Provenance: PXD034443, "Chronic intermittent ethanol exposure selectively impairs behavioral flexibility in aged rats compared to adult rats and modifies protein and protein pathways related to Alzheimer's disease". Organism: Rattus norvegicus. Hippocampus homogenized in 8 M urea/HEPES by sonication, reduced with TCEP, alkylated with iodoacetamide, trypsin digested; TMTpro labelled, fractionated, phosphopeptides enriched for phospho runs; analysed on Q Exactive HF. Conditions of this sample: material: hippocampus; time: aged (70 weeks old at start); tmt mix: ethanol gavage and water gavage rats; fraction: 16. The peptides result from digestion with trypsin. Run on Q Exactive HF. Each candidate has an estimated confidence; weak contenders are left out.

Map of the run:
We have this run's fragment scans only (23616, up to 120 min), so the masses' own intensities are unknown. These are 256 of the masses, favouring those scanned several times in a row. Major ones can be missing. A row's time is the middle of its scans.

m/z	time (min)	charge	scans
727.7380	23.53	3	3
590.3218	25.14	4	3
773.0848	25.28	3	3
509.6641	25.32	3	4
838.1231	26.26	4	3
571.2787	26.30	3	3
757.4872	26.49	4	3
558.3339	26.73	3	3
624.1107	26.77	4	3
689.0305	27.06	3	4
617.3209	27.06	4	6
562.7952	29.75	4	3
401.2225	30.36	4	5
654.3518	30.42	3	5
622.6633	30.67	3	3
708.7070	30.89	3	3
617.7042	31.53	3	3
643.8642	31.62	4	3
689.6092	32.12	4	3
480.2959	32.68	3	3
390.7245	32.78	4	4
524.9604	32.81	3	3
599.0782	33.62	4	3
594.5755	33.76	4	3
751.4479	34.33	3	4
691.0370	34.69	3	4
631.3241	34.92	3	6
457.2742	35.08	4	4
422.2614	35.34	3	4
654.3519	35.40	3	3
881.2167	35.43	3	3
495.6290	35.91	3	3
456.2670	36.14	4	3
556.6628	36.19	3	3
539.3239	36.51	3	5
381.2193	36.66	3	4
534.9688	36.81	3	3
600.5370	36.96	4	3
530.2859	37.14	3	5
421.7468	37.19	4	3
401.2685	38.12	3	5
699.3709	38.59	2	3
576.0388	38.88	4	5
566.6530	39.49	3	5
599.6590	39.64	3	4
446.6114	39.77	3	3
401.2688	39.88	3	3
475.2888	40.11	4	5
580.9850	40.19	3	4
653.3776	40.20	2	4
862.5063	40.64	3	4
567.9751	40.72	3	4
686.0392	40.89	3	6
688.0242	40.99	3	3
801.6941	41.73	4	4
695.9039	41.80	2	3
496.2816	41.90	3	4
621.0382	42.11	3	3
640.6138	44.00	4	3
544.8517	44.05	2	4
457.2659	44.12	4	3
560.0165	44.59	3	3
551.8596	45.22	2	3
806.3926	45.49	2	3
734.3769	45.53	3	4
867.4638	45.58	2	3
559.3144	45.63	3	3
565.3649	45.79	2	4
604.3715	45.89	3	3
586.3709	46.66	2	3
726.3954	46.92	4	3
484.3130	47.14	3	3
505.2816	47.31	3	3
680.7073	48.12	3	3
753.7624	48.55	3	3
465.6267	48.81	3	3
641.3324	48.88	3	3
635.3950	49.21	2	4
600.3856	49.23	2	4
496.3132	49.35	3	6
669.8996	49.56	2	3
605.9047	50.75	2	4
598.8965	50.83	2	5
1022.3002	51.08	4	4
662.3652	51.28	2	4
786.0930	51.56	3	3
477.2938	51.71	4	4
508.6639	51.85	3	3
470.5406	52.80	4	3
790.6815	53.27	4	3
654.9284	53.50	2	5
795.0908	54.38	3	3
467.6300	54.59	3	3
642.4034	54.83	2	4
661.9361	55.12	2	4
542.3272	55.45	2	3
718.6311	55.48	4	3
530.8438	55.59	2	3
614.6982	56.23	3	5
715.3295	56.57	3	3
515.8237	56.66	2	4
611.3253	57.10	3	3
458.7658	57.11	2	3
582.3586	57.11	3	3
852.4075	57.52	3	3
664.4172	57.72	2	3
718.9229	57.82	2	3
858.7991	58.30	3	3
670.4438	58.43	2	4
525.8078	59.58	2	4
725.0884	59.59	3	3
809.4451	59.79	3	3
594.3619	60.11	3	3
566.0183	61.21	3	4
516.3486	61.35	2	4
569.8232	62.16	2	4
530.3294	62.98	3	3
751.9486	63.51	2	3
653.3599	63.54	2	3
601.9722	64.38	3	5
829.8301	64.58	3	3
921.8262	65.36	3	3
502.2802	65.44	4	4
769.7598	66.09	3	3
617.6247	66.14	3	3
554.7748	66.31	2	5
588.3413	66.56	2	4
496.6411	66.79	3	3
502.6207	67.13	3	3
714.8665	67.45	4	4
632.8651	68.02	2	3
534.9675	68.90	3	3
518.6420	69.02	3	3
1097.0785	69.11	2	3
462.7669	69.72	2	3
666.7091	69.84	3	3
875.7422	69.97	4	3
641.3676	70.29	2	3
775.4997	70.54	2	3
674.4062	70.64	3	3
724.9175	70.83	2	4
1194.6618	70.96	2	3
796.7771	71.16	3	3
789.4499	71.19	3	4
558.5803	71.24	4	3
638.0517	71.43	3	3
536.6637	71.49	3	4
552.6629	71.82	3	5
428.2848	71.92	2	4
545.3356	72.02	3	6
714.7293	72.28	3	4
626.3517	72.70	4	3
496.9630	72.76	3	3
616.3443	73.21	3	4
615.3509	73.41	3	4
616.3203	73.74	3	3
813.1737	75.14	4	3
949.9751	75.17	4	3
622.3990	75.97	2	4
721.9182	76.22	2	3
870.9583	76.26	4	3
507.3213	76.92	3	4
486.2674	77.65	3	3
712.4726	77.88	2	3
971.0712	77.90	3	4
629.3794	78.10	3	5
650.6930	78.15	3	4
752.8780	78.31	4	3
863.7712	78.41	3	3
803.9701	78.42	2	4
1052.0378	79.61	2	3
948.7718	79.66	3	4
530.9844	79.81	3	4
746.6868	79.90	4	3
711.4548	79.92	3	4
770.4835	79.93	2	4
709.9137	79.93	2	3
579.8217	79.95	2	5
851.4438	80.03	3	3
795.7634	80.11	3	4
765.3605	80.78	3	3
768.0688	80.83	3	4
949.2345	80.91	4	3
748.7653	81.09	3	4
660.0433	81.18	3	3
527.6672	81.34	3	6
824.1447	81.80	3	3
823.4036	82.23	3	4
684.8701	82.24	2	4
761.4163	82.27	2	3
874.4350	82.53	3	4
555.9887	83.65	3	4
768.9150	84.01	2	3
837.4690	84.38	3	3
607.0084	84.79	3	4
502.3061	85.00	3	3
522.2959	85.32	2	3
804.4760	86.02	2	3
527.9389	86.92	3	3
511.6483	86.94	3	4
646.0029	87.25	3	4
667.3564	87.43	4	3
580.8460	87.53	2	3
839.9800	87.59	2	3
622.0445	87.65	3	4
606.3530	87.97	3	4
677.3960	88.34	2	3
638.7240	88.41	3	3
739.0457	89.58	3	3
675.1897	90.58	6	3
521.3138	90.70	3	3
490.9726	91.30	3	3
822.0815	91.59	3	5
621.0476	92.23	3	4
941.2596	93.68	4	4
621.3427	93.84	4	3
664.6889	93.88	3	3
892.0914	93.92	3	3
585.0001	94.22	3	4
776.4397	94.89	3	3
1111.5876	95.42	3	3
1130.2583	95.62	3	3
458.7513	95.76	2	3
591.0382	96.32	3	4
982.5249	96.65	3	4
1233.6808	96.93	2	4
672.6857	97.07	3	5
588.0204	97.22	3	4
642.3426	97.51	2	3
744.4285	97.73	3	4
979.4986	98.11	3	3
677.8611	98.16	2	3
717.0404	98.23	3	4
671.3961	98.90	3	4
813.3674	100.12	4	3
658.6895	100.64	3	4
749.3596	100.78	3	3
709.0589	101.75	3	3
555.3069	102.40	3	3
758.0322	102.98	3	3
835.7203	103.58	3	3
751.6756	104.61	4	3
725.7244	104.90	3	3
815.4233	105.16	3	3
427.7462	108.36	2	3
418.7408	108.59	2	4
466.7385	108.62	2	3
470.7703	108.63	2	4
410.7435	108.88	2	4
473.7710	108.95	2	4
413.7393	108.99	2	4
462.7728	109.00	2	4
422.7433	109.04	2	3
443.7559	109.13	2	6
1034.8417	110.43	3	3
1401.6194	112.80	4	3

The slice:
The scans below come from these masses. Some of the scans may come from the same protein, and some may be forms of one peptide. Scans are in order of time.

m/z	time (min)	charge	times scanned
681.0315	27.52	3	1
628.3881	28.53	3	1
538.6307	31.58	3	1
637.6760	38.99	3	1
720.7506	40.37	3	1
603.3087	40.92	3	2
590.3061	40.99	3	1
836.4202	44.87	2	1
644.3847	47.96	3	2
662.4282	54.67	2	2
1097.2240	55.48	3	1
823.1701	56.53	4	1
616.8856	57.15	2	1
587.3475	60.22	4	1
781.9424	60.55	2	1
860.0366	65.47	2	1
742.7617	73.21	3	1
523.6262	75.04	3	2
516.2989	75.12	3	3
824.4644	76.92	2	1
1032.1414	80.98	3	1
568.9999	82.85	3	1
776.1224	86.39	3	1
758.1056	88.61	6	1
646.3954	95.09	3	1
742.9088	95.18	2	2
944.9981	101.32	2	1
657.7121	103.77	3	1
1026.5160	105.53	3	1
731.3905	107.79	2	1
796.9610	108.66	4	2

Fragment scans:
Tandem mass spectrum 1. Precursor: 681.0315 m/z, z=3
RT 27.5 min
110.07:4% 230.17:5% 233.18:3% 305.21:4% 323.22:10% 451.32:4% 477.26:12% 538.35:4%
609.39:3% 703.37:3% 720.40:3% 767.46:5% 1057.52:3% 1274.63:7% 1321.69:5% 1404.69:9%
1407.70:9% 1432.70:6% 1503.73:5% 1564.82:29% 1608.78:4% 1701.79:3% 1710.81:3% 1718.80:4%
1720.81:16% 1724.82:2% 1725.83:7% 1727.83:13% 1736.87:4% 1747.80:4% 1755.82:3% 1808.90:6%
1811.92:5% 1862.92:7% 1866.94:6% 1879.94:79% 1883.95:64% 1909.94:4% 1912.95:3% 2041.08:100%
Identified fragments: 2041.08 precursor | 1564.82 y13 | 477.26 b2 | 1274.63 b10 | 1432.70 b12 | 1503.73 b13 | 1321.69 y11 | 767.46 y5 | 305.21 whole tag | 451.32 y1 | 538.35 y2 | 703.37 b4-NH3 | 609.39 y3 | 720.40 b4 | 1057.52 b8-NH3
Plausible peptides:
#1 [+304.2071]-GDSRPGEAAESAASK[+304.2071]	highly likely, 90%

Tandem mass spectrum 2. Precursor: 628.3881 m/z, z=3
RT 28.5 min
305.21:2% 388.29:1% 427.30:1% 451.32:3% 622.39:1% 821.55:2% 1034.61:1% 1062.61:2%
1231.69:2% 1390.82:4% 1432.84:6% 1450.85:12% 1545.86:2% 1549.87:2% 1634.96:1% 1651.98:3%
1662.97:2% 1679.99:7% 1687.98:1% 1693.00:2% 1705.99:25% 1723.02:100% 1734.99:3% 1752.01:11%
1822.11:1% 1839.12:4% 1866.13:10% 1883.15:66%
Identified fragments: 1883.15 precursor | 1432.84 b7 | 451.32 y1 | 1062.61 b4 | 821.55 y4 | 305.21 whole tag | 622.39 precursor-H2O^3 | 1034.61 a4
Plausible peptides:
#1 [+304.2071]-K[+304.2071]SSETLRK[+304.2071] with a sodium ion in place of a proton (+21.982 Da); the site is not settled	less likely, 35%
#2 anything else	more likely than not, 65%

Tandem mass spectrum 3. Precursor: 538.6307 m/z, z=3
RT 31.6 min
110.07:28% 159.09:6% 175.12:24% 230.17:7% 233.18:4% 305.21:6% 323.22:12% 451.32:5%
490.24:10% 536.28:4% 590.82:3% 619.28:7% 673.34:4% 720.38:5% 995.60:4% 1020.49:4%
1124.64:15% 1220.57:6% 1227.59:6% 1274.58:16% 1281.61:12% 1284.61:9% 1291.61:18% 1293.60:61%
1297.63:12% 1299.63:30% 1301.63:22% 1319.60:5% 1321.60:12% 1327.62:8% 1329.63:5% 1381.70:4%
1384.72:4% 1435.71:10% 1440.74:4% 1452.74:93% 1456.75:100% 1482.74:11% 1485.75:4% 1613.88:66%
Identified fragments: 1613.88 precursor | 175.12 y1 | 1124.64 b4 | 490.24 y3 | 619.28 y4 | 159.09 Imm-W | 305.21 whole tag | 720.38 b6^2 | 995.60 b3 | 590.82 y6^2
Plausible peptides:
#1 [+304.2071]-EK[+304.2071]EEWER	highly likely, 90%

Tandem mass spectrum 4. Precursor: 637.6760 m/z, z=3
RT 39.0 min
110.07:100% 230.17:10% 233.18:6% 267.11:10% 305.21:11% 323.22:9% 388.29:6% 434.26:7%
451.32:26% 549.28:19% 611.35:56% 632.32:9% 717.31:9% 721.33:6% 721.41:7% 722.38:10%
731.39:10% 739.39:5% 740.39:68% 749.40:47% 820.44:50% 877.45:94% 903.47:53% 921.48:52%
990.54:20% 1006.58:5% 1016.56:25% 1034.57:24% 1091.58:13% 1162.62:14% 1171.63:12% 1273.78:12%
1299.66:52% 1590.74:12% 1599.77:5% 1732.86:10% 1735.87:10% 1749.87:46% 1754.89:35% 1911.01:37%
Identified fragments: 110.07 Imm-H | 877.45 y4 | 740.39 y3 | 611.35 y2 | 903.47 b6-H2O | 921.48 b6 | 820.44 b5 | 749.40 b4 | 1911.01 precursor | 451.32 y1 | 1016.56 b7-H2O | 1034.57 b7 | 990.54 y5 | 549.28 b2 | 1162.62 y7 | 1091.58 y6 | 1171.63 b8 | 305.21 whole tag | 267.11 int HE | 722.38 y3-H2O | 731.39 b4-H2O | 632.32 b3-H2O | 434.26 b1 | 721.41 a4 | 739.39 y10^2 | 1006.58 a7
Plausible peptides:
#1 [+304.2071]-EDTVATLHEC[+57.0215]K[+304.2071]	almost certain, 99%

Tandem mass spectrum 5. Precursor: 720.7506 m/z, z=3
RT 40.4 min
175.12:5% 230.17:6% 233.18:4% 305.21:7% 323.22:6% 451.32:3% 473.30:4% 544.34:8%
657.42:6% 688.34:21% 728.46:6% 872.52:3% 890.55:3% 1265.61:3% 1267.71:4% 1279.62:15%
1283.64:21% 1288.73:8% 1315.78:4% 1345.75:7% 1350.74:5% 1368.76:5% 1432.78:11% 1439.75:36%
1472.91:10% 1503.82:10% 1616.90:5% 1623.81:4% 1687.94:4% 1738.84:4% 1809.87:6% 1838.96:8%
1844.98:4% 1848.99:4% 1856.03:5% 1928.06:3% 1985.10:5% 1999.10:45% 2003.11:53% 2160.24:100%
Identified fragments: 2160.24 precursor | 688.34 y8 | 1432.78 y13 | 1472.91 b10 | 1503.82 y14 | 544.34 b3 | 1288.73 y11 | 1345.75 y12 | 305.21 whole tag | 657.42 b4 | 728.46 b5 | 175.12 y1 | 1616.90 y15 | 1687.94 y16 | 473.30 b2 | 872.52 b7
Plausible peptides:
#1 [+304.2071]-PAALASGPAK[+304.2071]PGGTGGSR	highly likely, 90%

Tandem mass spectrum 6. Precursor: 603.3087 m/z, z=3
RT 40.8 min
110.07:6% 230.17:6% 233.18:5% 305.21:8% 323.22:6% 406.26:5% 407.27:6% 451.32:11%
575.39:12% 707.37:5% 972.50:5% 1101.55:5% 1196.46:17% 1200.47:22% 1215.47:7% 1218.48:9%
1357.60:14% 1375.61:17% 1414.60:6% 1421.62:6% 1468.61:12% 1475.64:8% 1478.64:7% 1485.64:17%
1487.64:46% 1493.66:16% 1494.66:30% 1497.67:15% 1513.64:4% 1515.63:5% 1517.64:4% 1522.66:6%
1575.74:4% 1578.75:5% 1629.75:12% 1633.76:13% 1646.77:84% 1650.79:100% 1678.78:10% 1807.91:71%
Identified fragments: none made
Plausible peptides: unidentified

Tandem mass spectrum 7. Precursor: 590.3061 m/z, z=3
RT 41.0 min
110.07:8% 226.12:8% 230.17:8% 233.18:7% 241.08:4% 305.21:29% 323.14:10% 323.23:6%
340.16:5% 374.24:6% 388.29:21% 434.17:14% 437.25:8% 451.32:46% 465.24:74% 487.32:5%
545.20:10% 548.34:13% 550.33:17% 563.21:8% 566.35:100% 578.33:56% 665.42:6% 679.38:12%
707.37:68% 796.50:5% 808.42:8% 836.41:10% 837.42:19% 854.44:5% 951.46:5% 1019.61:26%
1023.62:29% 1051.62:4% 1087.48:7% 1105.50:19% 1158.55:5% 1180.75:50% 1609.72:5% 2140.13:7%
Identified fragments: 566.35 y2 | 465.24 b1 | 707.37 b3 | 578.33 b2 | 451.32 y1 | 305.21 whole tag | 550.33 a2 | 548.34 y2-H2O | 679.38 a3 | 836.41 b4 | 437.25 a1 | 808.42 a4 | 665.42 y3
Plausible peptides:
#1 [+304.2071]-C[+57.0215]LEENN[-17.0265]GVDK[+304.2071]	less likely, 35%
#2 [+304.2071]-C[+57.0215]LEEN[-17.0265]NGVDK[+304.2071]	less likely, 35%
#3 [+304.2071]-C[+57.0215]IEENN[-17.0265]GVDK[+304.2071]	less likely, 5%
#4 anything else	less likely, 25%

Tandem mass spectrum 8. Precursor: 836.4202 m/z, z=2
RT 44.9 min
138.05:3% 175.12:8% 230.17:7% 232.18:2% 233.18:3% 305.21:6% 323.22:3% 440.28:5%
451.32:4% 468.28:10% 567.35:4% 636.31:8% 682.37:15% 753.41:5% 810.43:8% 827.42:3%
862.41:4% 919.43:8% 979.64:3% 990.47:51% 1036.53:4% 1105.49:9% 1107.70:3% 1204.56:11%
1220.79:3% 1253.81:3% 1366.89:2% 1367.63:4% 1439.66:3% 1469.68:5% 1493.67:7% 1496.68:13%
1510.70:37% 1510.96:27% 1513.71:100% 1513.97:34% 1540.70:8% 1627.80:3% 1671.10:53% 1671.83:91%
Identified fragments: 1671.83 precursor | 990.47 y9 | 682.37 b3 | 1204.56 y11 | 468.28 b1 | 1105.49 y10 | 810.43 b5 | 636.31 y5 | 175.12 y1 | 919.43 y8 | 305.21 whole tag | 440.28 a1 | 753.41 b4 | 567.35 b2 | 1036.53 b7 | 862.41 y7 | 827.42 precursor-H2O^2
Plausible peptides:
#1 [+304.2071]-YVDAGPETMTQR	almost certain, 99%

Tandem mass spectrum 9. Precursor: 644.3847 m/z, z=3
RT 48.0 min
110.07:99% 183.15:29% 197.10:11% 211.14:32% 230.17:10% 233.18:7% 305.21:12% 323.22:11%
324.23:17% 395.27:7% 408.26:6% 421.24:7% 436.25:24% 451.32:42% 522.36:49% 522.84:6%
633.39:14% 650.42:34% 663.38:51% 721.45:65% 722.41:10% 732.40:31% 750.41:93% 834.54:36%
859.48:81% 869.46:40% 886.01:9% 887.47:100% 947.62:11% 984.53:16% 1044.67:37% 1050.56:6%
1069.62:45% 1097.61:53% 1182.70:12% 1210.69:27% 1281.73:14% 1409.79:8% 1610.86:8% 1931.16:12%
Identified fragments: 887.47 b5 | 110.07 Imm-H | 750.41 b4 | 859.48 a5 | 721.45 y4 | 1097.61 b7 | 663.38 b3 | 522.36 y2 | 1069.62 a7 | 451.32 y1 | 869.46 b5-H2O | 1044.67 y7 | 834.54 y5 | 650.42 y3 | 211.14 int PL | 732.40 b4-H2O | 183.15 int PL-CO | 1210.69 b8 | 436.25 b1 | 324.23 int PLL | 984.53 b6 | 1281.73 b9 | 633.39 y3-NH3 | 305.21 whole tag | 1182.70 a8 | 947.62 y6 | 1409.79 b10 | 395.27 int PLLA | 522.84 y7^2 | 408.26 a1
Plausible peptides:
#1 [+304.2071]-MVQSHPLLAQAK[+304.2071]	almost certain, 99%

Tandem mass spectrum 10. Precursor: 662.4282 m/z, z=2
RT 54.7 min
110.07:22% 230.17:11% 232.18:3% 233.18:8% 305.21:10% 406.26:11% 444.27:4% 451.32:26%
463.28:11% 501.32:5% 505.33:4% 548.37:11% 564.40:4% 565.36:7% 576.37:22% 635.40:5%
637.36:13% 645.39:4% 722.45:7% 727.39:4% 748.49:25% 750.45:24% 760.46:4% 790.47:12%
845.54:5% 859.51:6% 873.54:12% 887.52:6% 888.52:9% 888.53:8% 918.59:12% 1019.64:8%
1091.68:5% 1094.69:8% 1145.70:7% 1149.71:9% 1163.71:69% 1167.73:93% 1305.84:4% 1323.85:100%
Identified fragments: 1323.85 precursor | 451.32 y1 | 748.49 y4 | 576.37 b3 | 873.54 b6 | 918.59 y6 | 548.37 a3 | 406.26 b1 | 463.28 b2 | 305.21 whole tag | 845.54 a6 | 645.39 b4-H2O | 564.40 y2
Plausible peptides:
#1 [+304.2071]-TGLSPLK[+304.2071]	almost certain, 98%

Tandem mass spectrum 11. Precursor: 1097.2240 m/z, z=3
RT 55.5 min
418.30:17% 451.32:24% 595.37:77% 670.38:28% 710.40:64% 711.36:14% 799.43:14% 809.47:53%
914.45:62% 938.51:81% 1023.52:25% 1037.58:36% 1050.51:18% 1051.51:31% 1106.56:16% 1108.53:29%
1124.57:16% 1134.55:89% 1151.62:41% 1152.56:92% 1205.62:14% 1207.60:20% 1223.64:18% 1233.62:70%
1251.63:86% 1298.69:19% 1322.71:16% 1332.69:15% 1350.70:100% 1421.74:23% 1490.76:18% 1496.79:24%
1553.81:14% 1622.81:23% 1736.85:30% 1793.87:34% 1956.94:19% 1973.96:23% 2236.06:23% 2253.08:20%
Identified fragments: 1350.70 b9 | 1152.56 b7 | 1134.55 b7-H2O | 1251.63 b8 | 938.51 y6 | 595.37 y3 | 1233.62 b8-H2O | 710.40 y4 | 914.45 b5 | 809.47 y5 | 1151.62 y8 | 1037.58 y7 | 1793.87 b14 | 1051.51 b6 | 1736.85 b13 | 670.38 b3 | 1023.52 a6 | 451.32 y1 | 1496.79 y11 | 1421.74 b10 | 1622.81 b12 | 1973.96 b16-H2O | 2236.06 b18-NH3 | 2253.08 b18 | 1298.69 y9 | 1223.64 a8 | 1490.76 b11-H2O | 418.30 b1 | 1124.57 a7 | 1322.71 a9 | 1332.69 b9-H2O | 1553.81 y12 | 799.43 b4
Plausible peptides:
#1 [+304.2071]-LHDEDHTVVASNNGPTFNVEVDGSK[+304.2071]	almost certain, 99%

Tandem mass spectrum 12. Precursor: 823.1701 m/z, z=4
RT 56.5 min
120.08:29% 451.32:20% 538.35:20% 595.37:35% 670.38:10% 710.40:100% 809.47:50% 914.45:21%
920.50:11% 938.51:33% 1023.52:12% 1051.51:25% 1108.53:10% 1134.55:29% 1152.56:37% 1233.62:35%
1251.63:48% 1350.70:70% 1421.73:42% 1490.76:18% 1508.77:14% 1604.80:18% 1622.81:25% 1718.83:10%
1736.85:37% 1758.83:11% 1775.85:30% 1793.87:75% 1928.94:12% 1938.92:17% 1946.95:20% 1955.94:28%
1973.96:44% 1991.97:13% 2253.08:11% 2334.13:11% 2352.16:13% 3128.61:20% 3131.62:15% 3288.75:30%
Same neutral mass as scan 11, in a different charge state. Recurring here: scan 11's b13, b14, b18, y1, y3, y4, y5 and y6.
Identified fragments: 710.40 y4 | 1793.87 b14 | 1350.70 b9 | 809.47 y5 | 1251.63 b8 | 1973.96 b16-H2O | 1421.73 b10 | 1736.85 b13 | 1152.56 b7 | 595.37 y3 | 1233.62 b8-H2O | 938.51 y6 | 1775.85 b14-H2O | 1134.55 b7-H2O | 120.08 Imm-F | 1622.81 b12 | 1051.51 b6 | 914.45 b5 | 451.32 y1 | 538.35 y2 | 1490.76 b11-H2O | 1604.80 b12-H2O | 1508.77 b11 | 2352.16 b19 | 1991.97 b16 | 1023.52 a6 | 2253.08 b18 | 2334.13 b19-H2O | 920.50 y6-H2O | 670.38 b3 | 1718.83 b13-H2O
Plausible peptides:
#1 [+304.2071]-LHDEDHTVVASNNGPTFNVEVDGSK[+304.2071]	almost certain, 99%

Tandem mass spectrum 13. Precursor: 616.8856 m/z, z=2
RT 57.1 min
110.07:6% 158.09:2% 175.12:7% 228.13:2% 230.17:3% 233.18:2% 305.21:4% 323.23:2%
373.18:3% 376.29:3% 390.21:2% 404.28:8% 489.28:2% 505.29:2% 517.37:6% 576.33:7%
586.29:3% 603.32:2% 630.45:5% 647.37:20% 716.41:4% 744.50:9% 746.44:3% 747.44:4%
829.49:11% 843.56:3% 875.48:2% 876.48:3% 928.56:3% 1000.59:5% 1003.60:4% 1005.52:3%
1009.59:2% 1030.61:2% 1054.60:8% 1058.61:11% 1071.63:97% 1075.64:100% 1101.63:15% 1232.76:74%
Identified fragments: 1232.76 precursor | 829.49 y8 | 744.50 b4 | 404.28 b1 | 175.12 y1 | 517.37 b2 | 630.45 b3 | 716.41 y7 | 305.21 whole tag | 376.29 a1 | 843.56 b5 | 373.18 y4-NH3 | 586.29 y6-NH3 | 603.32 y6 | 158.09 y1-NH3 | 390.21 y4 | 489.28 y5
Plausible peptides:
#1 [+304.2071]-VILNVGGTR	almost certain, 99%

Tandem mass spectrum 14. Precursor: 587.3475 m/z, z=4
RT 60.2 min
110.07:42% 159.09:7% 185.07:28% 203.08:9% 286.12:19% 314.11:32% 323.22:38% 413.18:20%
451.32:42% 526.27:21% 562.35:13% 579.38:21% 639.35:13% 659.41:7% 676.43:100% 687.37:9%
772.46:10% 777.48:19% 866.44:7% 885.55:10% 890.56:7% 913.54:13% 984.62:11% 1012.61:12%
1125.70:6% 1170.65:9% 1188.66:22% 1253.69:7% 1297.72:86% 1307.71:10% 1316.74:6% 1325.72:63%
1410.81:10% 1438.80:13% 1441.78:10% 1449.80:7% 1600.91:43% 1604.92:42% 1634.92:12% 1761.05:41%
Identified fragments: none made
Plausible peptides: none found

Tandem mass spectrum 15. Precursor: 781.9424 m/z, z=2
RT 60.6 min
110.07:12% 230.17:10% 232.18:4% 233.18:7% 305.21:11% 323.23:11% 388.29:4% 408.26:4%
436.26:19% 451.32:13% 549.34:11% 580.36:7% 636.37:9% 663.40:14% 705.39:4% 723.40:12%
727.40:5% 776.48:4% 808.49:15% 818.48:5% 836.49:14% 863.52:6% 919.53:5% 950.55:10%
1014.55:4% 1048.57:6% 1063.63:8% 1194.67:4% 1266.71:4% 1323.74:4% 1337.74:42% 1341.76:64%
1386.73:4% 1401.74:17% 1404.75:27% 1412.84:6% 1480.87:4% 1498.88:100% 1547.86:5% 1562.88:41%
Identified fragments: 1562.88 precursor | 436.26 b1 | 808.49 a5 | 663.40 y3-CH4SO | 836.49 b5 | 451.32 y1 | 723.40 b4 | 305.21 whole tag | 549.34 b2 | 950.55 y6-CH4SO | 636.37 b3 | 1063.63 y7-CH4SO | 580.36 y2 | 1048.57 b7-CH4SO | 863.52 y5-CH4SO | 919.53 b6-CH4SO | 727.40 y3 | 818.48 b5-H2O | 408.26 a1 | 705.39 b4-H2O | 776.48 y4-CH4SO | 1014.55 y6
Plausible peptides:
#1 [+304.2071]-MLSSIM[+15.9949]EK[+304.2071]	almost certain, 99%

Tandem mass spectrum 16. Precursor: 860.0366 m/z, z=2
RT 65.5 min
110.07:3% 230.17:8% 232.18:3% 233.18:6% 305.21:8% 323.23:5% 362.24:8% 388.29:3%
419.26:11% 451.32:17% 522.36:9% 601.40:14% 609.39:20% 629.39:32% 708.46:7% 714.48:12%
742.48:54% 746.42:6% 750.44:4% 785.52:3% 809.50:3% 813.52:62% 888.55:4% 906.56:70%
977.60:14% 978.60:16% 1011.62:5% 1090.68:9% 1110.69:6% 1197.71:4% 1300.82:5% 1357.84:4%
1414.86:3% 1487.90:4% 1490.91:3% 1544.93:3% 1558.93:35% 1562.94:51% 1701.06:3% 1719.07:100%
Identified fragments: 1719.07 precursor | 906.56 y6 | 813.52 b6 | 742.48 b5 | 629.39 b4 | 609.39 y3 | 451.32 y1 | 978.60 y7 13C | 977.60 y7 | 601.40 a4 | 714.48 a5 | 419.26 b2 | 1090.68 y8 | 522.36 y2 | 362.24 b1 | 305.21 whole tag | 708.46 y4 | 1110.69 b9 | 1011.62 b8 | 1300.82 y10 | 1197.71 b10 | 888.55 y6-H2O | 1357.84 y11 | 809.50 y5 | 785.52 a6
Plausible peptides:
#1 [+304.2071]-GGPLLAPTVSAK[+304.2071]	almost certain, 99%

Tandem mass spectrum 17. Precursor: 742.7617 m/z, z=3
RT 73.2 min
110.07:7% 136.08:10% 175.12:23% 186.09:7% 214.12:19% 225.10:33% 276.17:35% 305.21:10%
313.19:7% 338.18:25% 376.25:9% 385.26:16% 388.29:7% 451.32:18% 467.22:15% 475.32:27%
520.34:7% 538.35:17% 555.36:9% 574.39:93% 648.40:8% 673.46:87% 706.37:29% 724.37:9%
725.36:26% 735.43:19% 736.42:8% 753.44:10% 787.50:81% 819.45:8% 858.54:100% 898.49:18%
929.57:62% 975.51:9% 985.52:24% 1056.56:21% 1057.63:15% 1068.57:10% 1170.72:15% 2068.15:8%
Identified fragments: 858.54 b6 | 574.39 b3 | 673.46 b4 | 787.50 b5 | 929.57 b7 | 475.32 b2 | 985.52 y6 | 1056.56 y7 | 735.43 y4 | 214.12 int VN | 898.49 y5 | 451.32 y1 | 538.35 y2 | 1170.72 b9 | 1057.63 b8 | 305.21 whole tag | 136.08 Imm-Y | 376.25 b1 | 648.40 y3-H2O | 520.34 y2-H2O | 186.09 int NA | 313.19 int VVN
Plausible peptides:
#1 [+304.2071]-AVVVNAAQLASYS[-18.0106]QSK[+304.2071]	about even, 45%
#2 [+304.2071]-AVVVNAAQLAS[-18.0106]YSQSK[+304.2071]	less likely, 20%
#3 [+304.2071]-AVVVNAAQLASYSQS[-18.0106]K[+304.2071]	less likely, 10%
#4 anything else	less likely, 25%
Positional isomers that this scan does not fully resolve.

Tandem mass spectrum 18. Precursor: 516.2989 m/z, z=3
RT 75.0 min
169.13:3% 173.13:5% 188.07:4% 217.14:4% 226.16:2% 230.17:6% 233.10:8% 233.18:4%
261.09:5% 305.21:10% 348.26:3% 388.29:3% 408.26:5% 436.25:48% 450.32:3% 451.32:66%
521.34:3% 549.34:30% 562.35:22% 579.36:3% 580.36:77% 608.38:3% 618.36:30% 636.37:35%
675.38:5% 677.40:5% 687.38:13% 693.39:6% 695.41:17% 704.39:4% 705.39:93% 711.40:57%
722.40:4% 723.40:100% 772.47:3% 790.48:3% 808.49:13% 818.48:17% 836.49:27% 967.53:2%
Relative to scan 15, the neutral mass is about 16.00 Da lighter. The peaks in common include scan 15's b1, b2, b3, b4, b5, y1 and y2. Shifted by that mass: scan 15's y3 to 711.40.
Identified fragments: 723.40 b4 | 705.39 b4-H2O | 580.36 y2 | 451.32 y1 | 711.40 y3 | 436.25 b1 | 636.37 b3 | 549.34 b2 | 618.36 b3-H2O | 836.49 b5 | 562.35 y2-H2O | 818.48 b5-H2O | 695.41 a4 | 808.49 a5 | 305.21 whole tag | 233.10 int ME-CO | 693.39 y3-H2O | 408.26 a1 | 261.09 int ME | 608.38 a3 | 521.34 a2 | 226.16 y1^2 | 967.53 b6
Plausible peptides:
#1 [+304.2071]-MLSSIMEK[+304.2071]	almost certain, 99%

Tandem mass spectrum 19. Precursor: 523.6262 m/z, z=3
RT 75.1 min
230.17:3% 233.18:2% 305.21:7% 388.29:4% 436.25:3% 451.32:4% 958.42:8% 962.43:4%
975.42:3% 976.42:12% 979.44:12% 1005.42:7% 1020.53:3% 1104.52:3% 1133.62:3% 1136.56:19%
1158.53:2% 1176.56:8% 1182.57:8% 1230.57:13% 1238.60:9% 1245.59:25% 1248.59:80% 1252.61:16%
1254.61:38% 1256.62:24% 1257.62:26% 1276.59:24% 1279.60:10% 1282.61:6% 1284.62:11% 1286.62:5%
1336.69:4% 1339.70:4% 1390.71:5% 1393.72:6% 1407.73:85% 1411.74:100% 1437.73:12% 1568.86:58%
Identified fragments: none made
Plausible peptides: unassigned

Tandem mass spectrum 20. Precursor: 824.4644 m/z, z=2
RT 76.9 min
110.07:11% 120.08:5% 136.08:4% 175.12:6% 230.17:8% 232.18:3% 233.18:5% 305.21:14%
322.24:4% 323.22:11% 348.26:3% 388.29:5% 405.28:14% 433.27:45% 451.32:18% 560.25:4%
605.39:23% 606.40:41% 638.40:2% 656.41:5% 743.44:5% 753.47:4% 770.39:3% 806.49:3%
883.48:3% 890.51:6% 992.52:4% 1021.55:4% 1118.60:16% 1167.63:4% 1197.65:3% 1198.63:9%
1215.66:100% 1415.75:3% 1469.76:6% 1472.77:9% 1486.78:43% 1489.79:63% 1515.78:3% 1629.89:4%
Identified fragments: 1215.66 y11 | 433.27 b1 | 1118.60 y10 | 405.28 a1 | 305.21 whole tag | 1198.63 y11-NH3 | 175.12 y1 | 890.51 y8 | 656.41 y6 | 120.08 Imm-F | 743.44 y7 | 1021.55 y9 | 560.25 int PPMFS | 992.52 b6 | 1197.65 y11-H2O | 638.40 y6-H2O
Plausible peptides:
#1 [+304.2071]-QPPMFSPLISAR	almost certain, 99%

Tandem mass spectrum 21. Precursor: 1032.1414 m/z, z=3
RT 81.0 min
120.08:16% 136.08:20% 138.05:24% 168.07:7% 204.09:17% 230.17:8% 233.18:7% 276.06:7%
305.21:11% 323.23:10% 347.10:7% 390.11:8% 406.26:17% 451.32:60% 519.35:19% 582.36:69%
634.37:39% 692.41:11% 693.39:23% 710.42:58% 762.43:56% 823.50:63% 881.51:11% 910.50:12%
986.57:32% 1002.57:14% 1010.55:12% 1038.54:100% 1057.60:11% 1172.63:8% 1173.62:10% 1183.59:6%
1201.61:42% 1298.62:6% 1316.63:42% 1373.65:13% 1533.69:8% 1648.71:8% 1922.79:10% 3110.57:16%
Identified fragments: 1038.54 b6 | 582.36 y2 | 823.50 y4 | 451.32 y1 | 710.42 y3 | 762.43 b4 | 1201.61 b7 | 1316.63 b8 | 634.37 b3 | 986.57 y5 | 693.39 y3-NH3 | 136.08 Imm-Y | 519.35 b2 | 406.26 b1 | 120.08 Imm-F | 1373.65 b9 | 1010.55 a6 | 305.21 whole tag | 692.41 y3-H2O | 1057.60 y6 | 1922.79 b13 | 1173.62 a7 | 390.11 int C[+57.0215]DN | 1533.69 b10 | 1172.63 y7 | 1648.71 b11 | 347.10 int C[+57.0215]DA | 276.06 int C[+57.0215]D | 1183.59 b7-H2O | 1298.62 b8-H2O
Plausible peptides:
#1 [+304.2071]-TIDQFEYDGC[+57.0215]DNC[+57.0215]DAYLQMK[+304.2071]	almost certain, 99%

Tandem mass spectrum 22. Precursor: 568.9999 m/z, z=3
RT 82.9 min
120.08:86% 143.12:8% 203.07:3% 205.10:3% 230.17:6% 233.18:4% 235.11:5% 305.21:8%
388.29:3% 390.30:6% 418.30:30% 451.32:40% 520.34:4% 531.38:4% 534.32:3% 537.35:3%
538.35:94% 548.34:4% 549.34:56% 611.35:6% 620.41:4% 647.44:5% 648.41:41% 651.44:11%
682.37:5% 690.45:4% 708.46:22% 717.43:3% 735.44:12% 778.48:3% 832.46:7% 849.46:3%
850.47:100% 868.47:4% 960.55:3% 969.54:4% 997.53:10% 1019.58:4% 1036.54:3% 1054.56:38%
Identified fragments: 850.47 b5 | 538.35 y2 | 120.08 Imm-F | 549.34 b2 | 648.41 b3 | 451.32 y1 | 1054.56 b7 | 418.30 b1 | 708.46 y4 | 735.44 b4 | 651.44 y3 | 997.53 b6 | 305.21 whole tag | 832.46 b5-H2O | 390.30 a1 | 520.34 y2-H2O | 620.41 a3 | 690.45 y4-H2O | 969.54 a6 | 717.43 b4-H2O | 203.07 int SD | 1036.54 b7-H2O | 205.10 int FG
Plausible peptides:
#1 [+304.2071]-IMVSDFGLSK[+304.2071]	almost certain, 99%

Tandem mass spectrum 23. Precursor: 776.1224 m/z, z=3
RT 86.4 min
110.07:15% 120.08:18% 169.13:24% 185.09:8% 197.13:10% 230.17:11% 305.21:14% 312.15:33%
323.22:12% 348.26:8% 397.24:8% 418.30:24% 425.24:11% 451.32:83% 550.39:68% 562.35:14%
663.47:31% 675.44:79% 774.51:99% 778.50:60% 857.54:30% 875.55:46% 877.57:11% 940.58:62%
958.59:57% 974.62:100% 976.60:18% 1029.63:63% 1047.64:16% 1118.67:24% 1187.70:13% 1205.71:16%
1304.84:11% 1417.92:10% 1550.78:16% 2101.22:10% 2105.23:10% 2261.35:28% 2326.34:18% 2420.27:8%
Identified fragments: 974.62 y6 | 774.51 b5 | 451.32 y1 | 675.44 b4 | 550.39 y2 | 1029.63 b8-H2O | 778.50 y4 | 958.59 b7-H2O | 875.55 b6 | 312.15 int PVD | 663.47 y3 | 857.54 b6-H2O | 1118.67 b9 | 418.30 b1 | 169.13 int PV-CO | 2326.34 precursor | 976.60 b7 | 1047.64 b8 | 1205.71 b10 | 305.21 whole tag | 562.35 b3 | 1187.70 b10-H2O | 877.57 y5 | 425.24 int PVDI | 197.13 int PV
Plausible peptides:
#1 [+304.2071]-ISGLVTTAASM[+15.9949]PVDIVK[+304.2071]	almost certain, 99%

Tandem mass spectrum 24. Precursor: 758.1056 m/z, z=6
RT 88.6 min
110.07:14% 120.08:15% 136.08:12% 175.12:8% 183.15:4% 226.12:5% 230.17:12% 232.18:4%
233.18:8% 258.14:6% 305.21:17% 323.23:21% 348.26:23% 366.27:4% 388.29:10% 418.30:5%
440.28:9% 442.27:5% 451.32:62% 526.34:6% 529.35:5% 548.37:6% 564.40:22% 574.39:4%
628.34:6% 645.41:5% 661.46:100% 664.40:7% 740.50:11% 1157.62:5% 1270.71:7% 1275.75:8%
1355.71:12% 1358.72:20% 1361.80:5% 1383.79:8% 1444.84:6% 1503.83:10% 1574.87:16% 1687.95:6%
Identified fragments: none made
Plausible peptides: none found

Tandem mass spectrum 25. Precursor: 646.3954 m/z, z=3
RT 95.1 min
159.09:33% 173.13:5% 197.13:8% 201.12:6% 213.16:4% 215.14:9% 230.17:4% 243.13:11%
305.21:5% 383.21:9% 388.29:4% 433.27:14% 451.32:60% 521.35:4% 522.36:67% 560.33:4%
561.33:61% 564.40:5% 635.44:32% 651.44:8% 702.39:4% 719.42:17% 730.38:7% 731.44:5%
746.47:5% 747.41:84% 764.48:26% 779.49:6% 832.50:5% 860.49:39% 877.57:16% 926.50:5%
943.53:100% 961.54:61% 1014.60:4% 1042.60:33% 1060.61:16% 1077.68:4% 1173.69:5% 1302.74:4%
Identified fragments: 943.53 b5-H2O | 747.41 b3 | 522.36 y2 | 561.33 b2 | 961.54 b5 | 451.32 y1 | 860.49 b4 | 159.09 Imm-W | 1042.60 b6-H2O | 635.44 y3 | 764.48 y4 | 719.42 a3 | 1060.61 b6 | 877.57 y5 | 433.27 b1 | 243.13 int LE | 215.14 int IT | 197.13 int IT-H2O | 730.38 b3-NH3 | 201.12 int TV | 832.50 a4 | 173.13 int TV-CO | 305.21 whole tag | 1173.69 b7 | 746.47 y4-H2O | 1302.74 b8 | 213.16 int VL | 1077.68 y7
Plausible peptides:
#1 [+304.2071]-QQWITVLELAK[+304.2071]	almost certain, 99%

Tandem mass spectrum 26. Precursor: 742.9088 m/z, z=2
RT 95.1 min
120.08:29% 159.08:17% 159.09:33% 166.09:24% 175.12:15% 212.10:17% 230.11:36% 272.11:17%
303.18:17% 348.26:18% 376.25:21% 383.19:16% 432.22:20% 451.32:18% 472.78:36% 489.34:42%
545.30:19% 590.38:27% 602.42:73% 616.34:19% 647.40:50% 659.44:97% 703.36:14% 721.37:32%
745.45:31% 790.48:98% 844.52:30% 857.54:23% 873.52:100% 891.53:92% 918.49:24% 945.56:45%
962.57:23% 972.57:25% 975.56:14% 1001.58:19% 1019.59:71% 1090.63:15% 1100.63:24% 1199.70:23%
Identified fragments: 873.52 b6-H2O | 790.48 b5 | 659.44 b4 | 891.53 b6 | 602.42 b3 | 1019.59 b8 | 489.34 b2 | 230.11 int TAG | 120.08 Imm-F | 166.09 y1 | 962.57 b7 | 376.25 b1 | 1001.58 b8-H2O | 348.26 a1 | 159.08 int TG | 212.10 int TAG-H2O | 1090.63 b9
Plausible peptides:
#1 [+304.2071]-ALIGMTAGATGAF	almost certain, 99%

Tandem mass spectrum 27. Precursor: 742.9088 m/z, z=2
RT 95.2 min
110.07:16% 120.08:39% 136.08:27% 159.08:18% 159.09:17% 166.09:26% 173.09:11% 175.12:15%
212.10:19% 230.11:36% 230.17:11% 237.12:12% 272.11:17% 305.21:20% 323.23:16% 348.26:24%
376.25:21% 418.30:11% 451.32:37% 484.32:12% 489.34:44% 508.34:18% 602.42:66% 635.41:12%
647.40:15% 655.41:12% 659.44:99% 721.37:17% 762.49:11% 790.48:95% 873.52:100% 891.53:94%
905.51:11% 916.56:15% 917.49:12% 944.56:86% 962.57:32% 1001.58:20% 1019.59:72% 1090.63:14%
Same precursor as scan 26 and at about the same time. Shared peaks include that scan's b3, b4, b5, b6, b7, b8, b9 and y1.
Identified fragments: 873.52 b6-H2O | 659.44 b4 | 790.48 b5 | 891.53 b6 | 944.56 b7-H2O | 1019.59 b8 | 602.42 b3 | 489.34 b2 | 120.08 Imm-F | 230.11 int TAG | 962.57 b7 | 166.09 y1 | 348.26 a1 | 376.25 b1 | 1001.58 b8-H2O | 305.21 whole tag | 212.10 int TAG-H2O | 159.08 int TG | 1090.63 b9 | 237.12 y2 | 173.09 int TA | 762.49 a5
Plausible peptides:
#1 [+304.2071]-ALIGMTAGATGAF	almost certain, 99%

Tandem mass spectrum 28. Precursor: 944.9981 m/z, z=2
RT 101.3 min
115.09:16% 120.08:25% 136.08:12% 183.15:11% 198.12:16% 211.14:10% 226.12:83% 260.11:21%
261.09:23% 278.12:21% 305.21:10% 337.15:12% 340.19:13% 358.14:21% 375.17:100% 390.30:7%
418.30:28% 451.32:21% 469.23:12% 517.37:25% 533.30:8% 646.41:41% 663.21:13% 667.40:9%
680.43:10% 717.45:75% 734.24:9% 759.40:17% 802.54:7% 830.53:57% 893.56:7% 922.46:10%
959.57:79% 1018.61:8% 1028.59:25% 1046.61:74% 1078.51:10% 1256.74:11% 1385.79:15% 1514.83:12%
Identified fragments: 375.17 y3 | 226.12 int PQ | 959.57 b6 | 717.45 b4 | 1046.61 b7 | 830.53 b5 | 646.41 b3 | 418.30 b1 | 1028.59 b7-H2O | 517.37 b2 | 261.09 y2-NH3 | 260.11 y2-H2O | 358.14 y3-NH3 | 278.12 y2 | 198.12 int PQ-CO | 1385.79 b10 | 340.19 int PLE | 1514.83 b11 | 469.23 int PLEE | 183.15 int PL-CO | 1256.74 b9 | 305.21 whole tag | 211.14 int PL | 1018.61 a7 | 802.54 a5 | 390.30 a1
Plausible peptides:
#1 [+304.2071]-LVEALESPLEEPQM	almost certain, 99%

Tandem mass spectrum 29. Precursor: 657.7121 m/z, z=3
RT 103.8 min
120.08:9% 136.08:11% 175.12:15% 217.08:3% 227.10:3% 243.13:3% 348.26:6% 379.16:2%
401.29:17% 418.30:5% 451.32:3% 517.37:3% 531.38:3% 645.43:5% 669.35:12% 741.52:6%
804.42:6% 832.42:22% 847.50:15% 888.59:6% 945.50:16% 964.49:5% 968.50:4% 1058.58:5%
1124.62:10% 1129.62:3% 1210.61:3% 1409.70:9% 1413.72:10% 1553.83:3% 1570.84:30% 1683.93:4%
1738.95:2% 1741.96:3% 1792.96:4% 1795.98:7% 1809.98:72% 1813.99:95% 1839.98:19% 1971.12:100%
Identified fragments: 1971.12 precursor | 1570.84 b12 | 401.29 y3 | 847.50 y7 | 175.12 y1 | 1124.62 b8 | 120.08 Imm-F | 645.43 b3 | 418.30 b1 | 1683.93 b13 | 517.37 b2 | 1553.83 y14 | 1210.61 y11-NH3
Plausible peptides:
#1 [+304.2071]-IVQVTAADAFLDLIR, carrying a sodium ion in place of a proton (+21.982 Da) at an undetermined site	highly likely, 90%

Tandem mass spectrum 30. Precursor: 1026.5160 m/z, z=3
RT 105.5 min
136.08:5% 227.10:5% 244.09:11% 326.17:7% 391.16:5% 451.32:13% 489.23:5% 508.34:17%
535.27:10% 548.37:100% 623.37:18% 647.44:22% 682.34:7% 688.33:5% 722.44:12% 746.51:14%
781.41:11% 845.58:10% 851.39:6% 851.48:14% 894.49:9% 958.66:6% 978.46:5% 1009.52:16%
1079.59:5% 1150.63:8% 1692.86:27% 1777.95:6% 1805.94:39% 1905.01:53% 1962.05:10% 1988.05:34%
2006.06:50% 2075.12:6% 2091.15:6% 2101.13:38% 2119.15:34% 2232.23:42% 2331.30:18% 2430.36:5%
Identified fragments: 623.37 y3 | 508.34 y2 | 851.48 y5 | 451.32 y1 | 722.44 y4 | 244.09 b2 | 1150.63 y8 | 978.46 b8 | 391.16 b3 | 136.08 Imm-Y | 1079.59 y7
Plausible peptides:
#1 DQFPEVYVPTVFENYVADIEVDGK[+304.2071]	highly likely, 90%

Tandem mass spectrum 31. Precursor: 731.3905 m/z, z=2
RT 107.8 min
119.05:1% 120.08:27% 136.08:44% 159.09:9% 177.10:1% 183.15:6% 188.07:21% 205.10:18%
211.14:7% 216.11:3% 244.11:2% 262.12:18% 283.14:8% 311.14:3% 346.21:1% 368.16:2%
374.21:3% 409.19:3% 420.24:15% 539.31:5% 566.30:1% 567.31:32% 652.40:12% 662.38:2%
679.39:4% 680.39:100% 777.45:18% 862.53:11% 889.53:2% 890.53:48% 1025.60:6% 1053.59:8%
Identified fragments: 680.39 b3 | 890.53 b5 | 136.08 Imm-Y | 567.31 b2 | 120.08 Imm-F | 205.10 y1 | 262.12 y2 | 777.45 b4 | 420.24 b1 | 652.40 a3 | 862.53 a5 | 159.09 Imm-W | 1053.59 b6 | 283.14 int YF-CO | 211.14 int LP | 183.15 int LP-CO | 1025.60 a6 | 539.31 a2 | 374.21 int PLY | 311.14 int YF | 409.19 y3 | 244.11 y2-H2O | 662.38 b3-H2O | 368.16 int YFG
Plausible peptides:
#1 [+304.2071]-DFLPLYFGW	almost certain, 99%

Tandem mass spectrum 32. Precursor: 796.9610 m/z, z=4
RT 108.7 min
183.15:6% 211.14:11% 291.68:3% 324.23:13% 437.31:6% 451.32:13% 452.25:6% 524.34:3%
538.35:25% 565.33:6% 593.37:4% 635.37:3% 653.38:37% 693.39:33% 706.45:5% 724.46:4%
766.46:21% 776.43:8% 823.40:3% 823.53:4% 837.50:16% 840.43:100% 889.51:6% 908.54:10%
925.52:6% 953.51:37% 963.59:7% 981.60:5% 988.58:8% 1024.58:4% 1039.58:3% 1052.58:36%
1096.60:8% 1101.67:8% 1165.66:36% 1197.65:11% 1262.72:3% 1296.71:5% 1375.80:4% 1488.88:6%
Identified fragments: 840.43 b4 | 953.51 b5 | 653.38 y3 | 1052.58 b6 | 1165.66 b7 | 693.39 b3 | 538.35 y2 | 766.46 y4 | 837.50 y5 | 451.32 y1 | 324.23 int LPL | 211.14 int LP | 1197.65 y9 | 908.54 y6 | 1096.60 y8 | 988.58 b6-CH4SO | 1101.67 b7-CH4SO | 776.43 b4-CH4SO | 437.31 int LPLI | 925.52 a5 | 1488.88 b10 | 565.33 b2 | 889.51 b5-CH4SO | 452.25 b1 | 183.15 int LP-CO | 1296.71 y10 | 1024.58 a6 | 1375.80 b9 | 1262.72 b8 | 635.37 y3-H2O | 1039.58 y7 | 823.40 b4-NH3 | 524.34 int PLIIS
Plausible peptides:
#1 [+304.2071]-M[+15.9949]LQM[+15.9949]LVLPLIISSLVTGMAALDSK[+304.2071]	almost certain, 99%

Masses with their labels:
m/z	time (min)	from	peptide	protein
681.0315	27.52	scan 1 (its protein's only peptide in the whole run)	[+304.2071]-GDSRPGEAAESAASK[+304.2071]	Kif26b (rests on one peptide)
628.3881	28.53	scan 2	[+304.2071]-K[+304.2071]SSETLRK[+304.2071] plus a sodium ion in place of a proton (+21.982 Da), site not determined (only a guess)	Cnp, if the peptide is right
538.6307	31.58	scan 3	[+304.2071]-EK[+304.2071]EEWER	Itsn2
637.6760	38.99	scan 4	[+304.2071]-EDTVATLHEC[+57.0215]K[+304.2071]	Cnp
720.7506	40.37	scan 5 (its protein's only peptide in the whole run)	[+304.2071]-PAALASGPAK[+304.2071]PGGTGGSR	Cul4a (rests on one peptide)
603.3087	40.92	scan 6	unknown	-
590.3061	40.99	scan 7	[+304.2071]-C[+57.0215]LEENN[-17.0265]GVDK[+304.2071] (only a guess)	Slc1a3, if the peptide is right
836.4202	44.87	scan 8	[+304.2071]-YVDAGPETMTQR	Ak1
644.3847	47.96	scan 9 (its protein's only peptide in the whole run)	[+304.2071]-MVQSHPLLAQAK[+304.2071]	Fryl (rests on one peptide)
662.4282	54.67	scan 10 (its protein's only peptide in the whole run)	[+304.2071]-TGLSPLK[+304.2071]	RCG33529, isoform CRA_c (A6HIL3) (rests on one peptide)
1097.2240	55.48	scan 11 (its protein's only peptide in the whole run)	[+304.2071]-LHDEDHTVVASNNGPTFNVEVDGSK[+304.2071]	Pcca (rests on one peptide)
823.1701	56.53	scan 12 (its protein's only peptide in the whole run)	[+304.2071]-LHDEDHTVVASNNGPTFNVEVDGSK[+304.2071]	Pcca (rests on one peptide)
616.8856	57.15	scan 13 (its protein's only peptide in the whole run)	[+304.2071]-VILNVGGTR	Kcnc2 (rests on one peptide)
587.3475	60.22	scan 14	unknown	-
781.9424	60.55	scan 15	[+304.2071]-MLSSIM[+15.9949]EK[+304.2071]	Ak1
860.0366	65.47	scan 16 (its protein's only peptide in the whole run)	[+304.2071]-GGPLLAPTVSAK[+304.2071]	Ddx46 (rests on one peptide)
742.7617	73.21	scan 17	[+304.2071]-AVVVNAAQLASYS[-18.0106]QSK[+304.2071] (only a guess)	Slc25a11, if the peptide is right
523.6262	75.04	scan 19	unknown	-
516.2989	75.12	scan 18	[+304.2071]-MLSSIMEK[+304.2071]	Ak1
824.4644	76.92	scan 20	[+304.2071]-QPPMFSPLISAR	Itsn2
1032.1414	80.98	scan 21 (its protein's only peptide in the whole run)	[+304.2071]-TIDQFEYDGC[+57.0215]DNC[+57.0215]DAYLQMK[+304.2071]	Supt4h1 (rests on one peptide)
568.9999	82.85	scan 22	[+304.2071]-IMVSDFGLSK[+304.2071]	Pnck
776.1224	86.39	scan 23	[+304.2071]-ISGLVTTAASM[+15.9949]PVDIVK[+304.2071]	Slc25a11
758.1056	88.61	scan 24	unknown	-
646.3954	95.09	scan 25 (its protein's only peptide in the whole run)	[+304.2071]-QQWITVLELAK[+304.2071]	Osbp2 (rests on one peptide)
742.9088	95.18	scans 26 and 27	[+304.2071]-ALIGMTAGATGAF	Slc25a11
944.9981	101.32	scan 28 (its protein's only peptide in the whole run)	[+304.2071]-LVEALESPLEEPQM	Champ1 (rests on one peptide)
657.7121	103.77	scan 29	[+304.2071]-IVQVTAADAFLDLIR, carrying a sodium ion in place of a proton (+21.982 Da) at an undetermined site	Slc1a3
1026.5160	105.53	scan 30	DQFPEVYVPTVFENYVADIEVDGK[+304.2071]	Rhoa
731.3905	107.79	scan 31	[+304.2071]-DFLPLYFGW	Cnp
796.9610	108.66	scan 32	[+304.2071]-M[+15.9949]LQM[+15.9949]LVLPLIISSLVTGMAALDSK[+304.2071]	Slc1a3

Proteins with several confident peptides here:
- Scans 3 and 20: 2 peptides of Intersectin 2 (Itsn2, A0A8I6A8K6). These scans cover residues 105-116 and 401-407 of its 1716 residues.
- Scans 4 and 31: 2 peptides of 2',3'-cyclic-nucleotide 3'-phosphodiesterase (Cnp, P13233). These scans cover residues 40-50 and 183-191 of its 420 residues. Scan 2 may belong here too.
- Scans 8, 15 and 18: 2 peptides of Adenylate kinase isoenzyme 1 (Ak1, P39069). These scans cover residues 56-63 and 117-128 of its 194 residues.
- Scans 23, 26 and 27: 2 peptides of Mitochondrial 2-oxoglutarate/malate carrier protein (Slc25a11, P97700). These scans cover residues 123-135 and 228-244 of its 314 residues. Scan 17 may belong here too.
- Scans 29 and 32: 2 peptides of Excitatory amino acid transporter 1 (Slc1a3, P24942). These scans cover residues 91-114 and 161-175 of its 543 residues. Scan 7 may belong here too.